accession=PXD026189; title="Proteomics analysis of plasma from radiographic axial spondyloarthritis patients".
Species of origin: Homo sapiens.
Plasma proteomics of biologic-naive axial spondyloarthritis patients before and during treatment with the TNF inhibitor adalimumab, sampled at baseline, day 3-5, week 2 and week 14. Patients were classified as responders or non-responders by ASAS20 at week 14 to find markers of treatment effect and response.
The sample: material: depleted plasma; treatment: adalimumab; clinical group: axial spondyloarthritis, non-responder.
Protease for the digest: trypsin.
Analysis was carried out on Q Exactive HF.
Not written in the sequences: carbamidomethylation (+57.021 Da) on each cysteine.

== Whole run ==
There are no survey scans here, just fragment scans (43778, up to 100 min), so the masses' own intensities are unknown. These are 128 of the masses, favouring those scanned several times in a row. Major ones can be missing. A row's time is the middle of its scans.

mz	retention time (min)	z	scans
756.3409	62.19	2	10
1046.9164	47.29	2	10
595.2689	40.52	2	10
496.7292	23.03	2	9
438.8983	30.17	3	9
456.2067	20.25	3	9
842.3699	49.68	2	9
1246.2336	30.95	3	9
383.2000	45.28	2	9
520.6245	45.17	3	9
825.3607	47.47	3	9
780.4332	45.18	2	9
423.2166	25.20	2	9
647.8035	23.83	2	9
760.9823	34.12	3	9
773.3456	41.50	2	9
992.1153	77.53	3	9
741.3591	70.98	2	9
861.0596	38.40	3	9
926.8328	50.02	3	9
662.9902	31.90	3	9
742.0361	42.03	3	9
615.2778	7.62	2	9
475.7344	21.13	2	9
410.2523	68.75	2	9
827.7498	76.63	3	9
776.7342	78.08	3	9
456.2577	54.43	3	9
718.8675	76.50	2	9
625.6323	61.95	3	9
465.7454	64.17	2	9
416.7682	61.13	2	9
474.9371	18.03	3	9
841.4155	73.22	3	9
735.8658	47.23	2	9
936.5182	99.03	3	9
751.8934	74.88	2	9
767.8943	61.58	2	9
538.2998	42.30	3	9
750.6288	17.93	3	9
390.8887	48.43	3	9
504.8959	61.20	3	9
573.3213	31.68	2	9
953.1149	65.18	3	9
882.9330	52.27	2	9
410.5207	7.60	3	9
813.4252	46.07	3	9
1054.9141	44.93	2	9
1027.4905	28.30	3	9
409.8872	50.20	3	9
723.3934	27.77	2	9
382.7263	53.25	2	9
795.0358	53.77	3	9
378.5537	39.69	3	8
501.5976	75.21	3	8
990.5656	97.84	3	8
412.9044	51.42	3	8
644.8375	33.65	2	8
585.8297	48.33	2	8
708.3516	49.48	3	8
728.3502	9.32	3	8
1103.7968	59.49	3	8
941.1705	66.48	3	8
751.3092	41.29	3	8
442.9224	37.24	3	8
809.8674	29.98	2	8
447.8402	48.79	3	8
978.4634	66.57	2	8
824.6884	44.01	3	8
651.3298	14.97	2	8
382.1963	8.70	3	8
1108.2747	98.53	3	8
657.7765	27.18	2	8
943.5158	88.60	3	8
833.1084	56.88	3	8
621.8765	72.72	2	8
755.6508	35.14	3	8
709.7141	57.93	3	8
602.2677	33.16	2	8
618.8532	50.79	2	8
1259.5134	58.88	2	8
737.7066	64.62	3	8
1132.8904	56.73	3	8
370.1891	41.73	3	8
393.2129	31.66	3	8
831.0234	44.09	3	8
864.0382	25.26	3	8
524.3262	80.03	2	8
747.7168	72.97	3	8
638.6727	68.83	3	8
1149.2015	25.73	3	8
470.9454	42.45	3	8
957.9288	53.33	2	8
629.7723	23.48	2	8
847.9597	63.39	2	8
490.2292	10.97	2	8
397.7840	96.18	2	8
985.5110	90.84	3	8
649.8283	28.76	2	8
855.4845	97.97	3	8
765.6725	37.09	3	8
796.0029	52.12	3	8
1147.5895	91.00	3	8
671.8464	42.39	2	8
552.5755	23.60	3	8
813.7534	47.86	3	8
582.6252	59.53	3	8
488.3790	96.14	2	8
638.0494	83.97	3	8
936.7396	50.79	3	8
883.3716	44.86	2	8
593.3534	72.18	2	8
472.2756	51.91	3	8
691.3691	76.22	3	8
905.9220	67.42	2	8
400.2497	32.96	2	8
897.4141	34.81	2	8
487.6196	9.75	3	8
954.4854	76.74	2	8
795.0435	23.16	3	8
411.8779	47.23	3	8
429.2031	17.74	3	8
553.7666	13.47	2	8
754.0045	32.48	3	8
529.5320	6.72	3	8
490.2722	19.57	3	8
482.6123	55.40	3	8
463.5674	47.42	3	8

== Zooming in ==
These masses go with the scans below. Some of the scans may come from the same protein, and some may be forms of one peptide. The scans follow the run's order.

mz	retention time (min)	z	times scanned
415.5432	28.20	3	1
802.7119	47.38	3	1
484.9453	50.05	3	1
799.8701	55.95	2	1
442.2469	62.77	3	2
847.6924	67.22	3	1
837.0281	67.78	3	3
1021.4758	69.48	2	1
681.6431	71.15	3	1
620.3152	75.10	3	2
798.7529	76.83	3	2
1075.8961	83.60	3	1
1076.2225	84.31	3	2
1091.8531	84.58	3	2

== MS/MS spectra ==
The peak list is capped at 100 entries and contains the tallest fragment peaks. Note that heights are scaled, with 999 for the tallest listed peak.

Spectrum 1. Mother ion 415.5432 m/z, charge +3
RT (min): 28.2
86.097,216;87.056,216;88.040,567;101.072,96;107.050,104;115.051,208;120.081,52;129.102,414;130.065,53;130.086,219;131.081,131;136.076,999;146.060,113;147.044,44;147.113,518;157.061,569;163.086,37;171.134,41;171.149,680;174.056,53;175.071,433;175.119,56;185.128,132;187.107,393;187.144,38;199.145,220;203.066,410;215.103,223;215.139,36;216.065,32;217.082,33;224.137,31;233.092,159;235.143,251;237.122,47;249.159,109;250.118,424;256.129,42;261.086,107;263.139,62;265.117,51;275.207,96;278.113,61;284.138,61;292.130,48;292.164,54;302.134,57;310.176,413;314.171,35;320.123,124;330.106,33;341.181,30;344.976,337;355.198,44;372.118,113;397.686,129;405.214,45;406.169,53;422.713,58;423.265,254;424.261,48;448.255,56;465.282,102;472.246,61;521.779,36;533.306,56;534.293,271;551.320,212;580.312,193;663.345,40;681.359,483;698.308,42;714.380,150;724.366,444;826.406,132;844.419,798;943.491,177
Call: SDVVYTDW[+3.9949]KK (fairly high)
Source protein: Alpha-1-acid glycoprotein 1 (ORM1, P02763)
What each peak is:
88.04,immonium D
129.10,y1-H2O
130.09,y1-NH3
136.08,immonium Y
147.11,y1
175.07,a2
203.07,b2
275.21,y2
302.13,b3
314.17,DVV internal
341.18,y5^2
422.71,y6^2
448.26,y3-NH3
465.28,y3
472.25,y7^2
521.78,y8^2
580.31,y4
663.35,y5-H2O
681.36,y5
826.41,y6-H2O
844.42,y6
943.49,y7

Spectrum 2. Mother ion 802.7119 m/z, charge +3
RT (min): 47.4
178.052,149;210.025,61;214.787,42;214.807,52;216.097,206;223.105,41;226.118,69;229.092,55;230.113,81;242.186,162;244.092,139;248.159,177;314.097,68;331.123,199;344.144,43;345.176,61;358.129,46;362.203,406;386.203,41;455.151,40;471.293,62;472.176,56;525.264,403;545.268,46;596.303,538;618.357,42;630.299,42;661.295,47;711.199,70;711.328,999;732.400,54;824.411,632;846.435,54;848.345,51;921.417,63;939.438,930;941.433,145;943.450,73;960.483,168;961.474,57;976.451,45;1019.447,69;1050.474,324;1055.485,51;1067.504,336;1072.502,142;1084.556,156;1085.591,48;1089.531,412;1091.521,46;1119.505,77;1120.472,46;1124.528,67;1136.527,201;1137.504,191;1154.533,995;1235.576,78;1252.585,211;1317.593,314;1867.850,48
Call: LKTQFNNNEYSQDLDAYNTK (high)
Source protein: Apolipoprotein B-100 (APOB, P04114)
What each peak is:
216.10,SQ internal
229.09,NN internal
230.11,TQ internal
242.19,b2
244.09,NE internal
248.16,y2
331.12,SQD internal
344.14,DLD internal
345.18,y3-NH3
362.20,y3
471.29,b4
472.18,NNNE internal
525.26,y4
545.27,b9^2
596.30,y5
618.36,b5
711.33,y6
732.40,b6
824.41,y7
846.44,b7
921.42,y8-H2O
939.44,y8
941.43,b16^2
943.45,b8-NH3
960.48,b8
1050.47,y9-NH3
1067.50,y9
1072.50,b9-NH3
1089.53,b9
1136.53,y10-H2O
1137.50,y10-NH3
1154.53,y10
1235.58,b10-NH3
1252.59,b10
1317.59,y11

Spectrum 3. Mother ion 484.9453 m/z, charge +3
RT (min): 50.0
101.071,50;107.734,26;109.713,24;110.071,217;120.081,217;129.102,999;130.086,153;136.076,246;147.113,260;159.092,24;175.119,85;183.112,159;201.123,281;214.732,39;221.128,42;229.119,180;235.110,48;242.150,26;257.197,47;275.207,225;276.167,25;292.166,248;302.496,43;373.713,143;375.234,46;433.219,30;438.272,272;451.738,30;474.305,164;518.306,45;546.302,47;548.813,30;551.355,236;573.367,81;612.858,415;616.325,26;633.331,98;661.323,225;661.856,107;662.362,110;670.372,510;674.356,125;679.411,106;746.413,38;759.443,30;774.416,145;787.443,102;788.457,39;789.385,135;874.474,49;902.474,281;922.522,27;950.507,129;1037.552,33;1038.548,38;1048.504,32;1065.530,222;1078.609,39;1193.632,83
Call: LDFREIQIYKK (high)
Source protein: Apolipoprotein B-100 (APOB, P04114)
What each peak is:
101.07,immonium Q
120.08,immonium F
129.10,y1-H2O
130.09,y1-NH3
136.08,immonium Y
147.11,y1
201.12,a2
229.12,b2
242.15,IQ internal
257.20,y2-H2O
275.21,y2
292.17,YK internal
433.22,FRE internal
438.27,y3
451.74,b7^2
546.30,FREI internal
551.36,y4
612.86,y9^2
633.33,a5
661.32,b5
661.86,y10-NH3^2
662.36,y10-NH3^2 M+1
670.37,y10^2
679.41,y5
774.42,b6
874.47,a7
902.47,b7

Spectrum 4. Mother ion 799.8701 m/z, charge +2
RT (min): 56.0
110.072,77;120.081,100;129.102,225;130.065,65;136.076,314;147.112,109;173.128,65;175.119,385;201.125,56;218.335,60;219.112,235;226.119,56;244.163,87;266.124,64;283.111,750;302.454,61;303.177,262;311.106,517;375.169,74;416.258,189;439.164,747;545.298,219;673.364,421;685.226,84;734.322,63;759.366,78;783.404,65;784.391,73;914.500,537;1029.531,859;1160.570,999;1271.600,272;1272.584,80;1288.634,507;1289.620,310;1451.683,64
Call: M[+15.9949]YQMDIQQELQR (high)
Source protein: Apolipoprotein B-100 (APOB, P04114)
What each peak is:
136.08,immonium Y
175.12,y1
283.11,a2
303.18,y2
311.11,b2
416.26,y3
439.16,b3
545.30,y4
673.36,y5
685.23,b5
783.40,y6-H2O
784.39,y6-NH3
914.50,y7
1029.53,y8
1160.57,y9
1271.60,y10-NH3
1288.63,y10
1451.68,y11

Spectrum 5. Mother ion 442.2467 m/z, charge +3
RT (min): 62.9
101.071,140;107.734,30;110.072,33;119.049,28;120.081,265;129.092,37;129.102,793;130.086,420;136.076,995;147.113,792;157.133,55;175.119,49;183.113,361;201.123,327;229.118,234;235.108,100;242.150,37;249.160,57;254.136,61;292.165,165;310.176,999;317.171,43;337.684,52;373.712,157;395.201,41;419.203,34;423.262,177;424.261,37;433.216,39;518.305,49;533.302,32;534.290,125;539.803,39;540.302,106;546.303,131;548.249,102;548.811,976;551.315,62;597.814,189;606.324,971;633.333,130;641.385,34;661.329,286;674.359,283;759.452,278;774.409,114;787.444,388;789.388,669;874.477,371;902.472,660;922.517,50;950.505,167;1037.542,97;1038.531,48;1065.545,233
Relative to scan 3, the neutral mass is about 128.10 Da lighter. Shared peaks include scan 3's b2, b5, b6, b7 and y1. Moved by the same mass, divided by the ion's charge: that scan's y3 to 310.18 (y2 here), y4 to 423.26 (y3 here), y5 to 551.32 (y4 here), y9^2 to 548.81 (y8^2 here), y10^2 to 606.32 (y9^2 here).
Call: LDFREIQIYK (high)
Source protein: Apolipoprotein B-100 (APOB, P04114)
What each peak is:
101.07,immonium Q
120.08,immonium F
129.10,y1-H2O
130.09,y1-NH3
136.08,immonium Y
147.11,y1
201.12,a2
229.12,b2
242.15,IQ internal
292.17,y2-H2O
310.18,y2
419.20,DFR internal
423.26,y3
433.22,FRE internal
534.29,y4-NH3
539.80,y8-H2O^2
540.30,y8-NH3^2
546.30,FREI internal
548.25,DFRE internal
548.81,y8^2
551.32,y4
597.81,y9-NH3^2
606.32,y9^2
633.33,a5
661.33,b5
774.41,b6
874.48,a7
902.47,b7

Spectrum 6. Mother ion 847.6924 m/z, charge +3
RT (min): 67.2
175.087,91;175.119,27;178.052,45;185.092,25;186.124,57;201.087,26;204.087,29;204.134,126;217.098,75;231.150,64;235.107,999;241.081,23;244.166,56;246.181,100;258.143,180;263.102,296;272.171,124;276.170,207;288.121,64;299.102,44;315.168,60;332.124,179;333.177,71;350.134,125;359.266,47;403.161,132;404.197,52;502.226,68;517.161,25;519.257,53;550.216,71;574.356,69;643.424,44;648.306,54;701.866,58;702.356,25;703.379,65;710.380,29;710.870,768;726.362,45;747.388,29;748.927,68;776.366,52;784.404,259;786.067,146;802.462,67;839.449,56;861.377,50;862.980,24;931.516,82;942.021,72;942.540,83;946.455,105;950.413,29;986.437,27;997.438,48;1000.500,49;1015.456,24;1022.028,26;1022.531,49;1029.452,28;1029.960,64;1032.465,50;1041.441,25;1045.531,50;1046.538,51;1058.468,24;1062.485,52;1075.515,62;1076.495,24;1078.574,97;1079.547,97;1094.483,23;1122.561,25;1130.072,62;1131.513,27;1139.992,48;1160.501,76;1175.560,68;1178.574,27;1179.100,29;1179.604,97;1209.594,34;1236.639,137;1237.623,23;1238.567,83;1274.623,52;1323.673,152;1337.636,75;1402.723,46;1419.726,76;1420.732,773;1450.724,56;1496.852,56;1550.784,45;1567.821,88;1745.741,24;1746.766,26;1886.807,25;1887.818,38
Call: no peptide assigned

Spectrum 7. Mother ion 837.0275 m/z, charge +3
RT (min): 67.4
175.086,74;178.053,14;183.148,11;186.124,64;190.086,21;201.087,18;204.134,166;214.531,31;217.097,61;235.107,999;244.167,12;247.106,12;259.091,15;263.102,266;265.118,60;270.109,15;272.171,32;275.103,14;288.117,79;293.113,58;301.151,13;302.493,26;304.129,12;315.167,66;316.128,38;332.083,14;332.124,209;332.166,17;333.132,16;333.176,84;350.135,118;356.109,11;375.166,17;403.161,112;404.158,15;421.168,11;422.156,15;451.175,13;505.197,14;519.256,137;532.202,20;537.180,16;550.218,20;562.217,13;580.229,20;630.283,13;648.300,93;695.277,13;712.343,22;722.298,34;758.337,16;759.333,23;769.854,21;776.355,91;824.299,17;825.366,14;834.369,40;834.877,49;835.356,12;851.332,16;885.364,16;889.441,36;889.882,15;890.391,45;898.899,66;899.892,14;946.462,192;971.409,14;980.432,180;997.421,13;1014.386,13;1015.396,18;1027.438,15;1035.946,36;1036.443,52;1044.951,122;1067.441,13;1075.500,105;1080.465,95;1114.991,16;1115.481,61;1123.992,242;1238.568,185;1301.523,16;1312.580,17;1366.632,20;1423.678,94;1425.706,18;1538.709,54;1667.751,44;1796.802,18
Call: DFSAEYEEDGKYEGLQEWEGK (high)
Source protein: Apolipoprotein B-100 (APOB, P04114)
What each peak is:
186.12,y2-H2O
201.09,AE internal
204.13,y2
235.11,a2
259.09,EE internal
263.10,b2
265.12,EY-CO internal
270.11,SAE-H2O internal
275.10,EY-H2O internal
288.12,SAE internal
293.11,EY internal
301.15,DGK internal
315.17,y3-H2O
316.13,EW internal
332.12,b3-H2O
333.18,y3
350.14,b3
403.16,b4-H2O
421.17,b4
422.16,EYE internal
519.26,y4
532.20,b5-H2O
537.18,YEED internal
550.22,b5
630.28,y5-H2O
648.30,y5
712.34,y12^2
758.34,y6-H2O
759.33,y6-NH3
769.85,y13^2
776.36,y6
824.30,b7-H2O
825.37,y14-H2O^2
834.37,y14^2
834.88,y14^2 M+1
889.44,y7
890.39,y15-NH3^2
898.90,y15^2
946.46,y8
980.43,y16^2
1035.95,y17-H2O^2
1036.44,y17-NH3^2
1044.95,y17^2
1075.50,y9
1080.47,y18^2
1114.99,y19-H2O^2
1115.48,y19-NH3^2
1123.99,y19^2
1238.57,y10
1423.68,y12
1538.71,y13
1667.75,y14
1796.80,y15

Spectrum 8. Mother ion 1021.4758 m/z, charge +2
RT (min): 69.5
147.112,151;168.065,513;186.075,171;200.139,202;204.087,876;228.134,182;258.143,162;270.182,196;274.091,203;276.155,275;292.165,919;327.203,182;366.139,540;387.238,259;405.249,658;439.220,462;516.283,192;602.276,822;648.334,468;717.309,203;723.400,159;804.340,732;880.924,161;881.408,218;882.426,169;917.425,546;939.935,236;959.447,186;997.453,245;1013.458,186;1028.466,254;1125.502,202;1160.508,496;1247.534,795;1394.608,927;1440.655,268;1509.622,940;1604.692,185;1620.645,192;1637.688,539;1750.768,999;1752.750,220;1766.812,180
Call: YKLQDFSDQLSDYYEK (high)
Source protein: Apolipoprotein B-100 (APOB, P04114)
What each peak is:
147.11,y1
258.14,y2-H2O
276.16,y2
292.17,b2
387.24,b3-H2O
405.25,b3
439.22,y3
516.28,b4-NH3
602.28,y4
648.33,b5
717.31,y5
804.34,y6
882.43,b7
917.43,y7
939.94,y15^2
997.45,b8
1028.47,y8-NH3
1125.50,b9
1160.51,y9
1247.53,y10
1394.61,y11
1440.66,b12
1509.62,y12
1620.65,y13-NH3
1637.69,y13
1750.77,y14
1766.81,b14

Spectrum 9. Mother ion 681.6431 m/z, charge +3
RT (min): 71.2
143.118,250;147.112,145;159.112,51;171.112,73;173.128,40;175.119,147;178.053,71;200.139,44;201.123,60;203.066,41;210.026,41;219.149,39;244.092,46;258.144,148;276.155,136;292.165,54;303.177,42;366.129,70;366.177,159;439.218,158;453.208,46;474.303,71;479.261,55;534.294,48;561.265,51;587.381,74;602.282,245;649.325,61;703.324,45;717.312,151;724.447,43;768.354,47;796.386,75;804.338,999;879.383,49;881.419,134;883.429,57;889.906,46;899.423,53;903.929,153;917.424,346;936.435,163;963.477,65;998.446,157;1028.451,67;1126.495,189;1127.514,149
Relative to scan 8, the neutral mass is about 0.97 Da heavier. Shared peaks include scan 8's b2, y1, y2, y3, y4, y5, y6 and y7. Moved by the same mass: that scan's b9 to 1126.50.
Call: YKLQ[+0.9840]DFSDQLSDYYEK (fairly high)
Source protein: Apolipoprotein B-100 (APOB, P04114)
What each peak is:
147.11,y1
173.13,LS-CO internal
201.12,LS internal
203.07,SD internal
244.09,DQ internal
258.14,y2-H2O
276.16,y2
292.17,b2
366.13,SDY internal
439.22,y3
534.29,b4
602.28,y4
649.33,b5
717.31,y5
796.39,b6
804.34,y6
883.43,b7
899.42,y7-H2O
917.42,y7
998.45,b8
1028.45,y8-NH3
1126.50,b9

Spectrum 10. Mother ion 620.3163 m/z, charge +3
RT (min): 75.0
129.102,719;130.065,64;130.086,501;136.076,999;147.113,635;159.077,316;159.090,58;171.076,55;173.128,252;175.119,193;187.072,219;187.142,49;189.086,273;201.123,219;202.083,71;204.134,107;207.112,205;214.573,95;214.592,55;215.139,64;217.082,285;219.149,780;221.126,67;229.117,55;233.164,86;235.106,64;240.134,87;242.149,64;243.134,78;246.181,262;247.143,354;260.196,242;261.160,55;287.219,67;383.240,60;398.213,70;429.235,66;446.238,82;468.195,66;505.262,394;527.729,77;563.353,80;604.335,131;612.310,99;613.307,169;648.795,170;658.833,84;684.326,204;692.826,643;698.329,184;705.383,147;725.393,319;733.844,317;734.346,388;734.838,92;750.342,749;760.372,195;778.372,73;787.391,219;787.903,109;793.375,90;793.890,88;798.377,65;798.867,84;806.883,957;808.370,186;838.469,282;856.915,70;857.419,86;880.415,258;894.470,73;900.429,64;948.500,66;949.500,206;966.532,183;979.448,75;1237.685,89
Call: DAVEKPQEFTIVAFVK + a potassium ion in place of a proton (+37.956 Da) (site open) (fairly high)
Source protein: Apolipoprotein B-100 (APOB, P04114)
What each peak is:
129.10,y1-H2O
130.09,y1-NH3
147.11,y1
159.08,a2
187.07,b2
246.18,y2
468.20,b8^2
563.35,y5
648.80,b11^2
658.83,y11^2
698.33,b12^2
733.84,b13^2
734.35,b13^2 M+1
798.38,b14-H2O^2
798.87,b14-NH3^2
856.92,b15^2
857.42,b15^2 M+1

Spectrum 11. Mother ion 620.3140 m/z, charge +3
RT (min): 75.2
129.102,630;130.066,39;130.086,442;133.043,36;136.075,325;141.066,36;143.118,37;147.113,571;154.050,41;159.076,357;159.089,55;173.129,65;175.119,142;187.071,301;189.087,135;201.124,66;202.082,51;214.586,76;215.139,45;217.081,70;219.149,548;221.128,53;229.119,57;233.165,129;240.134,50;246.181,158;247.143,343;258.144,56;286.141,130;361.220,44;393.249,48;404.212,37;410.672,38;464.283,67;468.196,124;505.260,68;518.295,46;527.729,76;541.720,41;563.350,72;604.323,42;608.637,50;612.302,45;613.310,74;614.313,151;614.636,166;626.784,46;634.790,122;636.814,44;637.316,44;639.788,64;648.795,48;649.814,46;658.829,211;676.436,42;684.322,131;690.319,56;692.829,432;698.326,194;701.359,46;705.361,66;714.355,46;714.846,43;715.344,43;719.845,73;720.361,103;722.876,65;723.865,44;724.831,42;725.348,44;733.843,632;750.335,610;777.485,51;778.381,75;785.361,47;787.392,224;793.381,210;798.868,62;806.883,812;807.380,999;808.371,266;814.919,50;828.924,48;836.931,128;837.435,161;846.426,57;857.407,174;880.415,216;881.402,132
The same precursor as scan 10 and at about the same time. A modification may sit on another residue here, which would move the fragments between the two sites. Shared peaks include scan 10's b8^2, b11^2, b12^2, b13^2, y1, y2, y5 and y11^2.
Call: DAVEKPQEFTIVAFVK plus a calcium ion in place of two protons (+37.947 Da), site not determined (fairly high)
Source protein: Apolipoprotein B-100 (APOB, P04114)
What each peak is:
129.10,y1-H2O
130.09,y1-NH3
147.11,y1
159.08,a2
187.07,b2
201.12,VE-CO internal
215.14,TI internal
219.15,FV-CO internal
229.12,VE internal
246.18,y2
247.14,FV internal
258.14,a3
286.14,b3
393.25,y3
464.28,y4
468.20,b8^2
541.72,b9^2
563.35,y5
614.31,prec-H2O^3
614.64,prec-NH3^3
639.79,b11-H2O^2
648.80,b11^2
649.81,y11-H2O^2
658.83,y11^2
676.44,y6
698.33,b12^2
714.36,y12-NH3^2
722.88,y12^2
724.83,b13-H2O^2
733.84,b13^2
777.49,y7
778.38,y13-H2O^2
787.39,y13^2
798.87,b14-NH3^2
807.38,b14^2
836.93,y14^2
837.44,y14^2 M+1

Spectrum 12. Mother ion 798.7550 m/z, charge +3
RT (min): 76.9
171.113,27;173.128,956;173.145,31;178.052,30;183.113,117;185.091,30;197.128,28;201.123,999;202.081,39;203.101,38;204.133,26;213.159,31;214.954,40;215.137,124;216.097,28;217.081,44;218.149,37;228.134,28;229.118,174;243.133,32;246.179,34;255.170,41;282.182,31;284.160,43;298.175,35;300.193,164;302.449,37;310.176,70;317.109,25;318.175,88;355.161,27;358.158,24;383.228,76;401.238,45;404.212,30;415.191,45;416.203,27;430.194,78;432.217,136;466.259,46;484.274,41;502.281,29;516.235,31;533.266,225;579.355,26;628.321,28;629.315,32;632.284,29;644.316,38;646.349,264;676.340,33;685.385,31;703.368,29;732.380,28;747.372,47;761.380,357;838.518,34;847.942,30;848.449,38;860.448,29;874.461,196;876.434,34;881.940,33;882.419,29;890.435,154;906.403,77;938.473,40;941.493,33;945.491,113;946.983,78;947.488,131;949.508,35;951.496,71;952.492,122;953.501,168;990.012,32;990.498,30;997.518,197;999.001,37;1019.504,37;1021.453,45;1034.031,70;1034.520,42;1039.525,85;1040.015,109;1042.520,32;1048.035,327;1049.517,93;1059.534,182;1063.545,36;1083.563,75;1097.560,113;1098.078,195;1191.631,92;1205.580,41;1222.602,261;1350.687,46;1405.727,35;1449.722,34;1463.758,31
Call: SLVTTLNSDLKYNALDLTNNGK (high)
Source protein: Apolipoprotein B-100 (APOB, P04114)
What each peak is:
173.13,a2
183.11,b2-H2O
185.09,TT-H2O internal
197.13,TL-H2O internal
201.12,b2
202.08,NS internal
203.10,TT internal
204.13,y2
213.16,LV internal
215.14,TL internal
216.10,TN internal
228.13,LN internal
229.12,DL internal
282.18,b3-H2O
300.19,b3
317.11,NSD internal
318.18,y3
383.23,b4-H2O
401.24,b4
415.19,y4-NH3
430.19,LNSD internal
432.22,y4
484.27,b5-H2O
502.28,b5
516.24,y5-NH3
533.27,y5
629.32,y6-NH3
646.35,y6
732.38,y13^2
761.38,y7
874.46,y8
881.94,y16-NH3^2
890.44,y16^2
938.47,y17-NH3^2
945.49,y9
946.98,y17^2
947.49,y17^2 M+1
997.52,y18^2
1039.53,y19-NH3^2
1042.52,y10-NH3
1048.04,y19^2
1059.53,y10
1097.56,y20^2
1205.58,y11-NH3
1222.60,y11
1350.69,y12
1449.72,b13
1463.76,y13

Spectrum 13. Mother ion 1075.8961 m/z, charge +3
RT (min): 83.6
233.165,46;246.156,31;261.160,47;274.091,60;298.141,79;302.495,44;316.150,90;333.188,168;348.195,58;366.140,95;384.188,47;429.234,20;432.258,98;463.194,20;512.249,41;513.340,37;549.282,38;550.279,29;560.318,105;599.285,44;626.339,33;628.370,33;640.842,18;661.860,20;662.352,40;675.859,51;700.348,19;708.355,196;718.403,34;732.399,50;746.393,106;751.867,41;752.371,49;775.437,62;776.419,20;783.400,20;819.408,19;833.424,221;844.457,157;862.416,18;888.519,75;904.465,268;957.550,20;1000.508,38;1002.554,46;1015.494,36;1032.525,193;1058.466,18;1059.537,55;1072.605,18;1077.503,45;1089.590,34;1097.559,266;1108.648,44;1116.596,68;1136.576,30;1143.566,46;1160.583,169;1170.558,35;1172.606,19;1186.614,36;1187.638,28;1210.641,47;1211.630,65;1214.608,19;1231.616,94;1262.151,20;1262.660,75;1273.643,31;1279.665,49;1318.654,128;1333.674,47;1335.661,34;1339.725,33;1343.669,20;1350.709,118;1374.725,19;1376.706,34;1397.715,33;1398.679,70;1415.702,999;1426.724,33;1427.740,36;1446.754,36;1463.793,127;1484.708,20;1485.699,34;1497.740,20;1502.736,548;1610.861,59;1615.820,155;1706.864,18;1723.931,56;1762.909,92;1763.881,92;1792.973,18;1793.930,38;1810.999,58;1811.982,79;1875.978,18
Call: LTGKIDFLNNYALFLSPSAQQASWQVSAR (high)
Source protein: Apolipoprotein B-100 (APOB, P04114)
What each peak is:
233.17,FL-CO internal
246.16,y2
261.16,FL internal
333.19,y3
348.20,YAL internal
384.19,PSAQ internal
432.26,y4
463.19,NNYA internal
512.25,PSAQQ internal
513.34,b5
560.32,y5
628.37,b6
675.86,b12^2
708.36,y13^2
732.40,b13^2
746.39,y6
751.87,y14^2
752.37,y14^2 M+1
775.44,b7
833.42,y7
888.52,b8
904.47,y8
1002.55,b9
1015.49,y9-NH3
1032.53,y9
1116.60,b10
1143.57,y10-NH3
1160.58,y10
1214.61,y11-NH3
1231.62,y11
1262.66,b11-NH3
1279.67,b11
1318.65,y12
1333.67,b24^2
1350.71,b12
1397.72,b25^2
1398.68,y13-NH3
1415.70,y13
1446.75,b13-NH3
1463.79,b13
1484.71,y14-H2O
1485.70,y14-NH3
1497.74,y27-NH3^2
1502.74,y14
1610.86,b14
1615.82,y15
1723.93,b15
1762.91,y16
1792.97,b16-H2O
1793.93,b16-NH3
1811.00,b16
1875.98,y17

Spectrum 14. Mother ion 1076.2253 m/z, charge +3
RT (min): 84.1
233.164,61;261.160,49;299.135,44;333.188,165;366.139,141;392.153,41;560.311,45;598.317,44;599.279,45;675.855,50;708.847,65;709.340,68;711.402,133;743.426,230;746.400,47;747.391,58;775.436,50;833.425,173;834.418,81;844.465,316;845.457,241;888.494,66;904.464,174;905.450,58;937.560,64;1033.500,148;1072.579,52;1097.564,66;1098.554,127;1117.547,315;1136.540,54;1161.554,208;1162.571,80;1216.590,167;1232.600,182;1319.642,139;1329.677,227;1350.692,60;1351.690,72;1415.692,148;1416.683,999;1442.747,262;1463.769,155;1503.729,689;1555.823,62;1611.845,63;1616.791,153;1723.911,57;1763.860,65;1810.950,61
Against scan 13, the neutral mass is about 0.99 Da heavier. Shared peaks include that scan's b12^2, b13, b15, y3, y5, y6, y7 and y8. Moved by the same mass: that scan's y9 to 1033.50, y10 to 1161.55, y11 to 1232.60, y12 to 1319.64, y13 to 1416.68.
Call: LTGKIDFLNNYALFLSPSAQQ[+0.9840]ASWQVSAR (fairly high)
Source protein: Apolipoprotein B-100 (APOB, P04114)
What each peak is:
233.16,FL-CO internal
261.16,FL internal
333.19,y3
392.15,NNY internal
560.31,y5
675.86,b12^2
708.85,y13^2
746.40,y6
775.44,b7
833.43,y7
904.46,y8
1033.50,y9
1097.56,b20^2
1161.55,y10
1232.60,y11
1319.64,y12
1350.69,b12
1351.69,b12 M+1
1416.68,y13
1463.77,b13
1503.73,y14
1616.79,y15
1723.91,b15
1763.86,y16
1810.95,b16

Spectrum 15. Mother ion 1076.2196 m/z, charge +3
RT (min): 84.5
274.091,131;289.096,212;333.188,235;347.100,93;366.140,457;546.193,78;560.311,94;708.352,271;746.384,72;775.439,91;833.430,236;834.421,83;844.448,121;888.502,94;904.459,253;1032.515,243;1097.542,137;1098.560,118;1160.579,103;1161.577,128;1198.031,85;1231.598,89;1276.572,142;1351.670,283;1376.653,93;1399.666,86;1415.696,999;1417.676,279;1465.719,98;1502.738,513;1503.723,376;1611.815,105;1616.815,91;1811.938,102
Call: LTGKIDFLNN[+0.9840]YALFLSPSAQQASWQVSAR (low); LTGKIDFLN[+0.9840]NYALFLSPSAQQASWQVSAR (low)
The fragments leave the site open.
Source protein: Apolipoprotein B-100 (APOB, P04114)
What each peak is, taking the likeliest candidate:
333.19,y3
560.31,y5
708.35,y13^2
746.38,y6
775.44,b7
833.43,y7
888.50,b8
904.46,y8
1032.52,y9
1160.58,y10
1161.58,y21-NH3^2
1231.60,y11
1351.67,b12
1415.70,y13
1502.74,y14
1611.82,b14
1811.94,b16

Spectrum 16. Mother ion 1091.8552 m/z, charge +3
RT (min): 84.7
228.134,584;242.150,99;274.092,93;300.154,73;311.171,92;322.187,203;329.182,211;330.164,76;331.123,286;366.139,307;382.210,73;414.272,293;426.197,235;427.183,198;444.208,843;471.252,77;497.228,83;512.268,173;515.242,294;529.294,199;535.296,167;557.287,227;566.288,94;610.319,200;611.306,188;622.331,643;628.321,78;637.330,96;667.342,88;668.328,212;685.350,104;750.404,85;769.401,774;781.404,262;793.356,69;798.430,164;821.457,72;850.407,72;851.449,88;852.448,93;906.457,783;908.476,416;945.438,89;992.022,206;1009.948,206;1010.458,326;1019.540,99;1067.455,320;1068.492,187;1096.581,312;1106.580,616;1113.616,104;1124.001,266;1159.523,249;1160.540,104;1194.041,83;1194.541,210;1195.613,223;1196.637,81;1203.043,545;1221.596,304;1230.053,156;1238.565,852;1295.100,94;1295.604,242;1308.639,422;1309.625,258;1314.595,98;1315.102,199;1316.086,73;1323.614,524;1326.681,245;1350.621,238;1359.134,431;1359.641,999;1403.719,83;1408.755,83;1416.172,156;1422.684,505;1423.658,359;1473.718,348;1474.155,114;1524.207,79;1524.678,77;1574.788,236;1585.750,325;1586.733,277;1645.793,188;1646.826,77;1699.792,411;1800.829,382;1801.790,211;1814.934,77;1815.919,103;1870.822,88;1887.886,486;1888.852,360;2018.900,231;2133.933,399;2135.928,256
Call: LNTDIAGLASAIDMSTNYNSDSLHFSNVFR (high)
Source protein: Apolipoprotein B-100 (APOB, P04114)
What each peak is:
228.13,b2
242.15,IAG internal
300.15,DIA internal
311.17,b3-H2O
322.19,y2
329.18,b3
330.16,TDI internal
331.12,NTD internal
426.20,b4-H2O
427.18,b4-NH3
444.21,b4
529.29,a5
535.30,y4
557.29,b5
610.32,b6-H2O
611.31,y10^2
622.33,y5
628.32,b6
667.34,b7-H2O
668.33,b7-NH3
685.35,b7
769.40,y6
781.40,b8-NH3
798.43,b8
850.41,y14^2
851.45,b9-H2O
852.45,b9-NH3
906.46,y7
1009.95,y17^2
1010.46,y17^2 M+1
1019.54,y8
1067.46,y18^2
1106.58,y9
1124.00,y19^2
1159.52,y20^2
1194.04,y21-H2O^2
1194.54,y21-NH3^2
1203.04,y21^2
1221.60,y10
1230.05,y22-NH3^2
1238.57,y22^2
1295.10,y23^2
1295.60,y23^2 M+1
1308.64,y11
1314.60,y24-H2O^2
1315.10,y24-NH3^2
1323.61,y24^2
1350.62,y25-NH3^2
1359.13,y25^2
1359.64,y25^2 M+1
1422.68,y12
1473.72,b15
1574.79,b16
1585.75,y13
1699.79,y14
1800.83,y15
1870.82,y16-NH3
1887.89,y16
2018.90,y17
2133.93,y18

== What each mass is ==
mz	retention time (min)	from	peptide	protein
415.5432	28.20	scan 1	SDVVYTDW[+3.9949]KK	ORM1
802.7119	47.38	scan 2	LKTQFNNNEYSQDLDAYNTK	APOB
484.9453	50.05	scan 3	LDFREIQIYKK	APOB
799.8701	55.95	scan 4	M[+15.9949]YQMDIQQELQR	APOB
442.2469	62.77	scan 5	LDFREIQIYK	APOB
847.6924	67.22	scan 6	not assigned	-
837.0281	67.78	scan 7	DFSAEYEEDGKYEGLQEWEGK	APOB
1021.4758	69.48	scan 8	YKLQDFSDQLSDYYEK	APOB
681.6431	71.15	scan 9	YKLQ[+0.9840]DFSDQLSDYYEK	APOB
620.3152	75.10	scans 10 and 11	DAVEKPQEFTIVAFVK with a calcium ion in place of two protons (+37.947 Da) (unlocalised)	APOB
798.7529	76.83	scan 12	SLVTTLNSDLKYNALDLTNNGK	APOB
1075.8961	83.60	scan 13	LTGKIDFLNNYALFLSPSAQQASWQVSAR	APOB
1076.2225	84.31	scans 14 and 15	LTGKIDFLNNYALFLSPSAQQ[+0.9840]ASWQVSAR	APOB
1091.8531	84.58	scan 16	LNTDIAGLASAIDMSTNYNSDSLHFSNVFR	APOB

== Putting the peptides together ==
- Scans 2, 3, 4, 5, 7, 8, 9, 10, 11, 12, 13, 14, 15 and 16: 10 peptides of Apolipoprotein B-100 (APOB, P04114). These scans cover residues 1792-1813, 1868-1897, 1983-2002, 2044-2059, 2523-2534, 3064-3092, 3763-3773, 3953-3973 and 4497-4512 of its 4563 residues.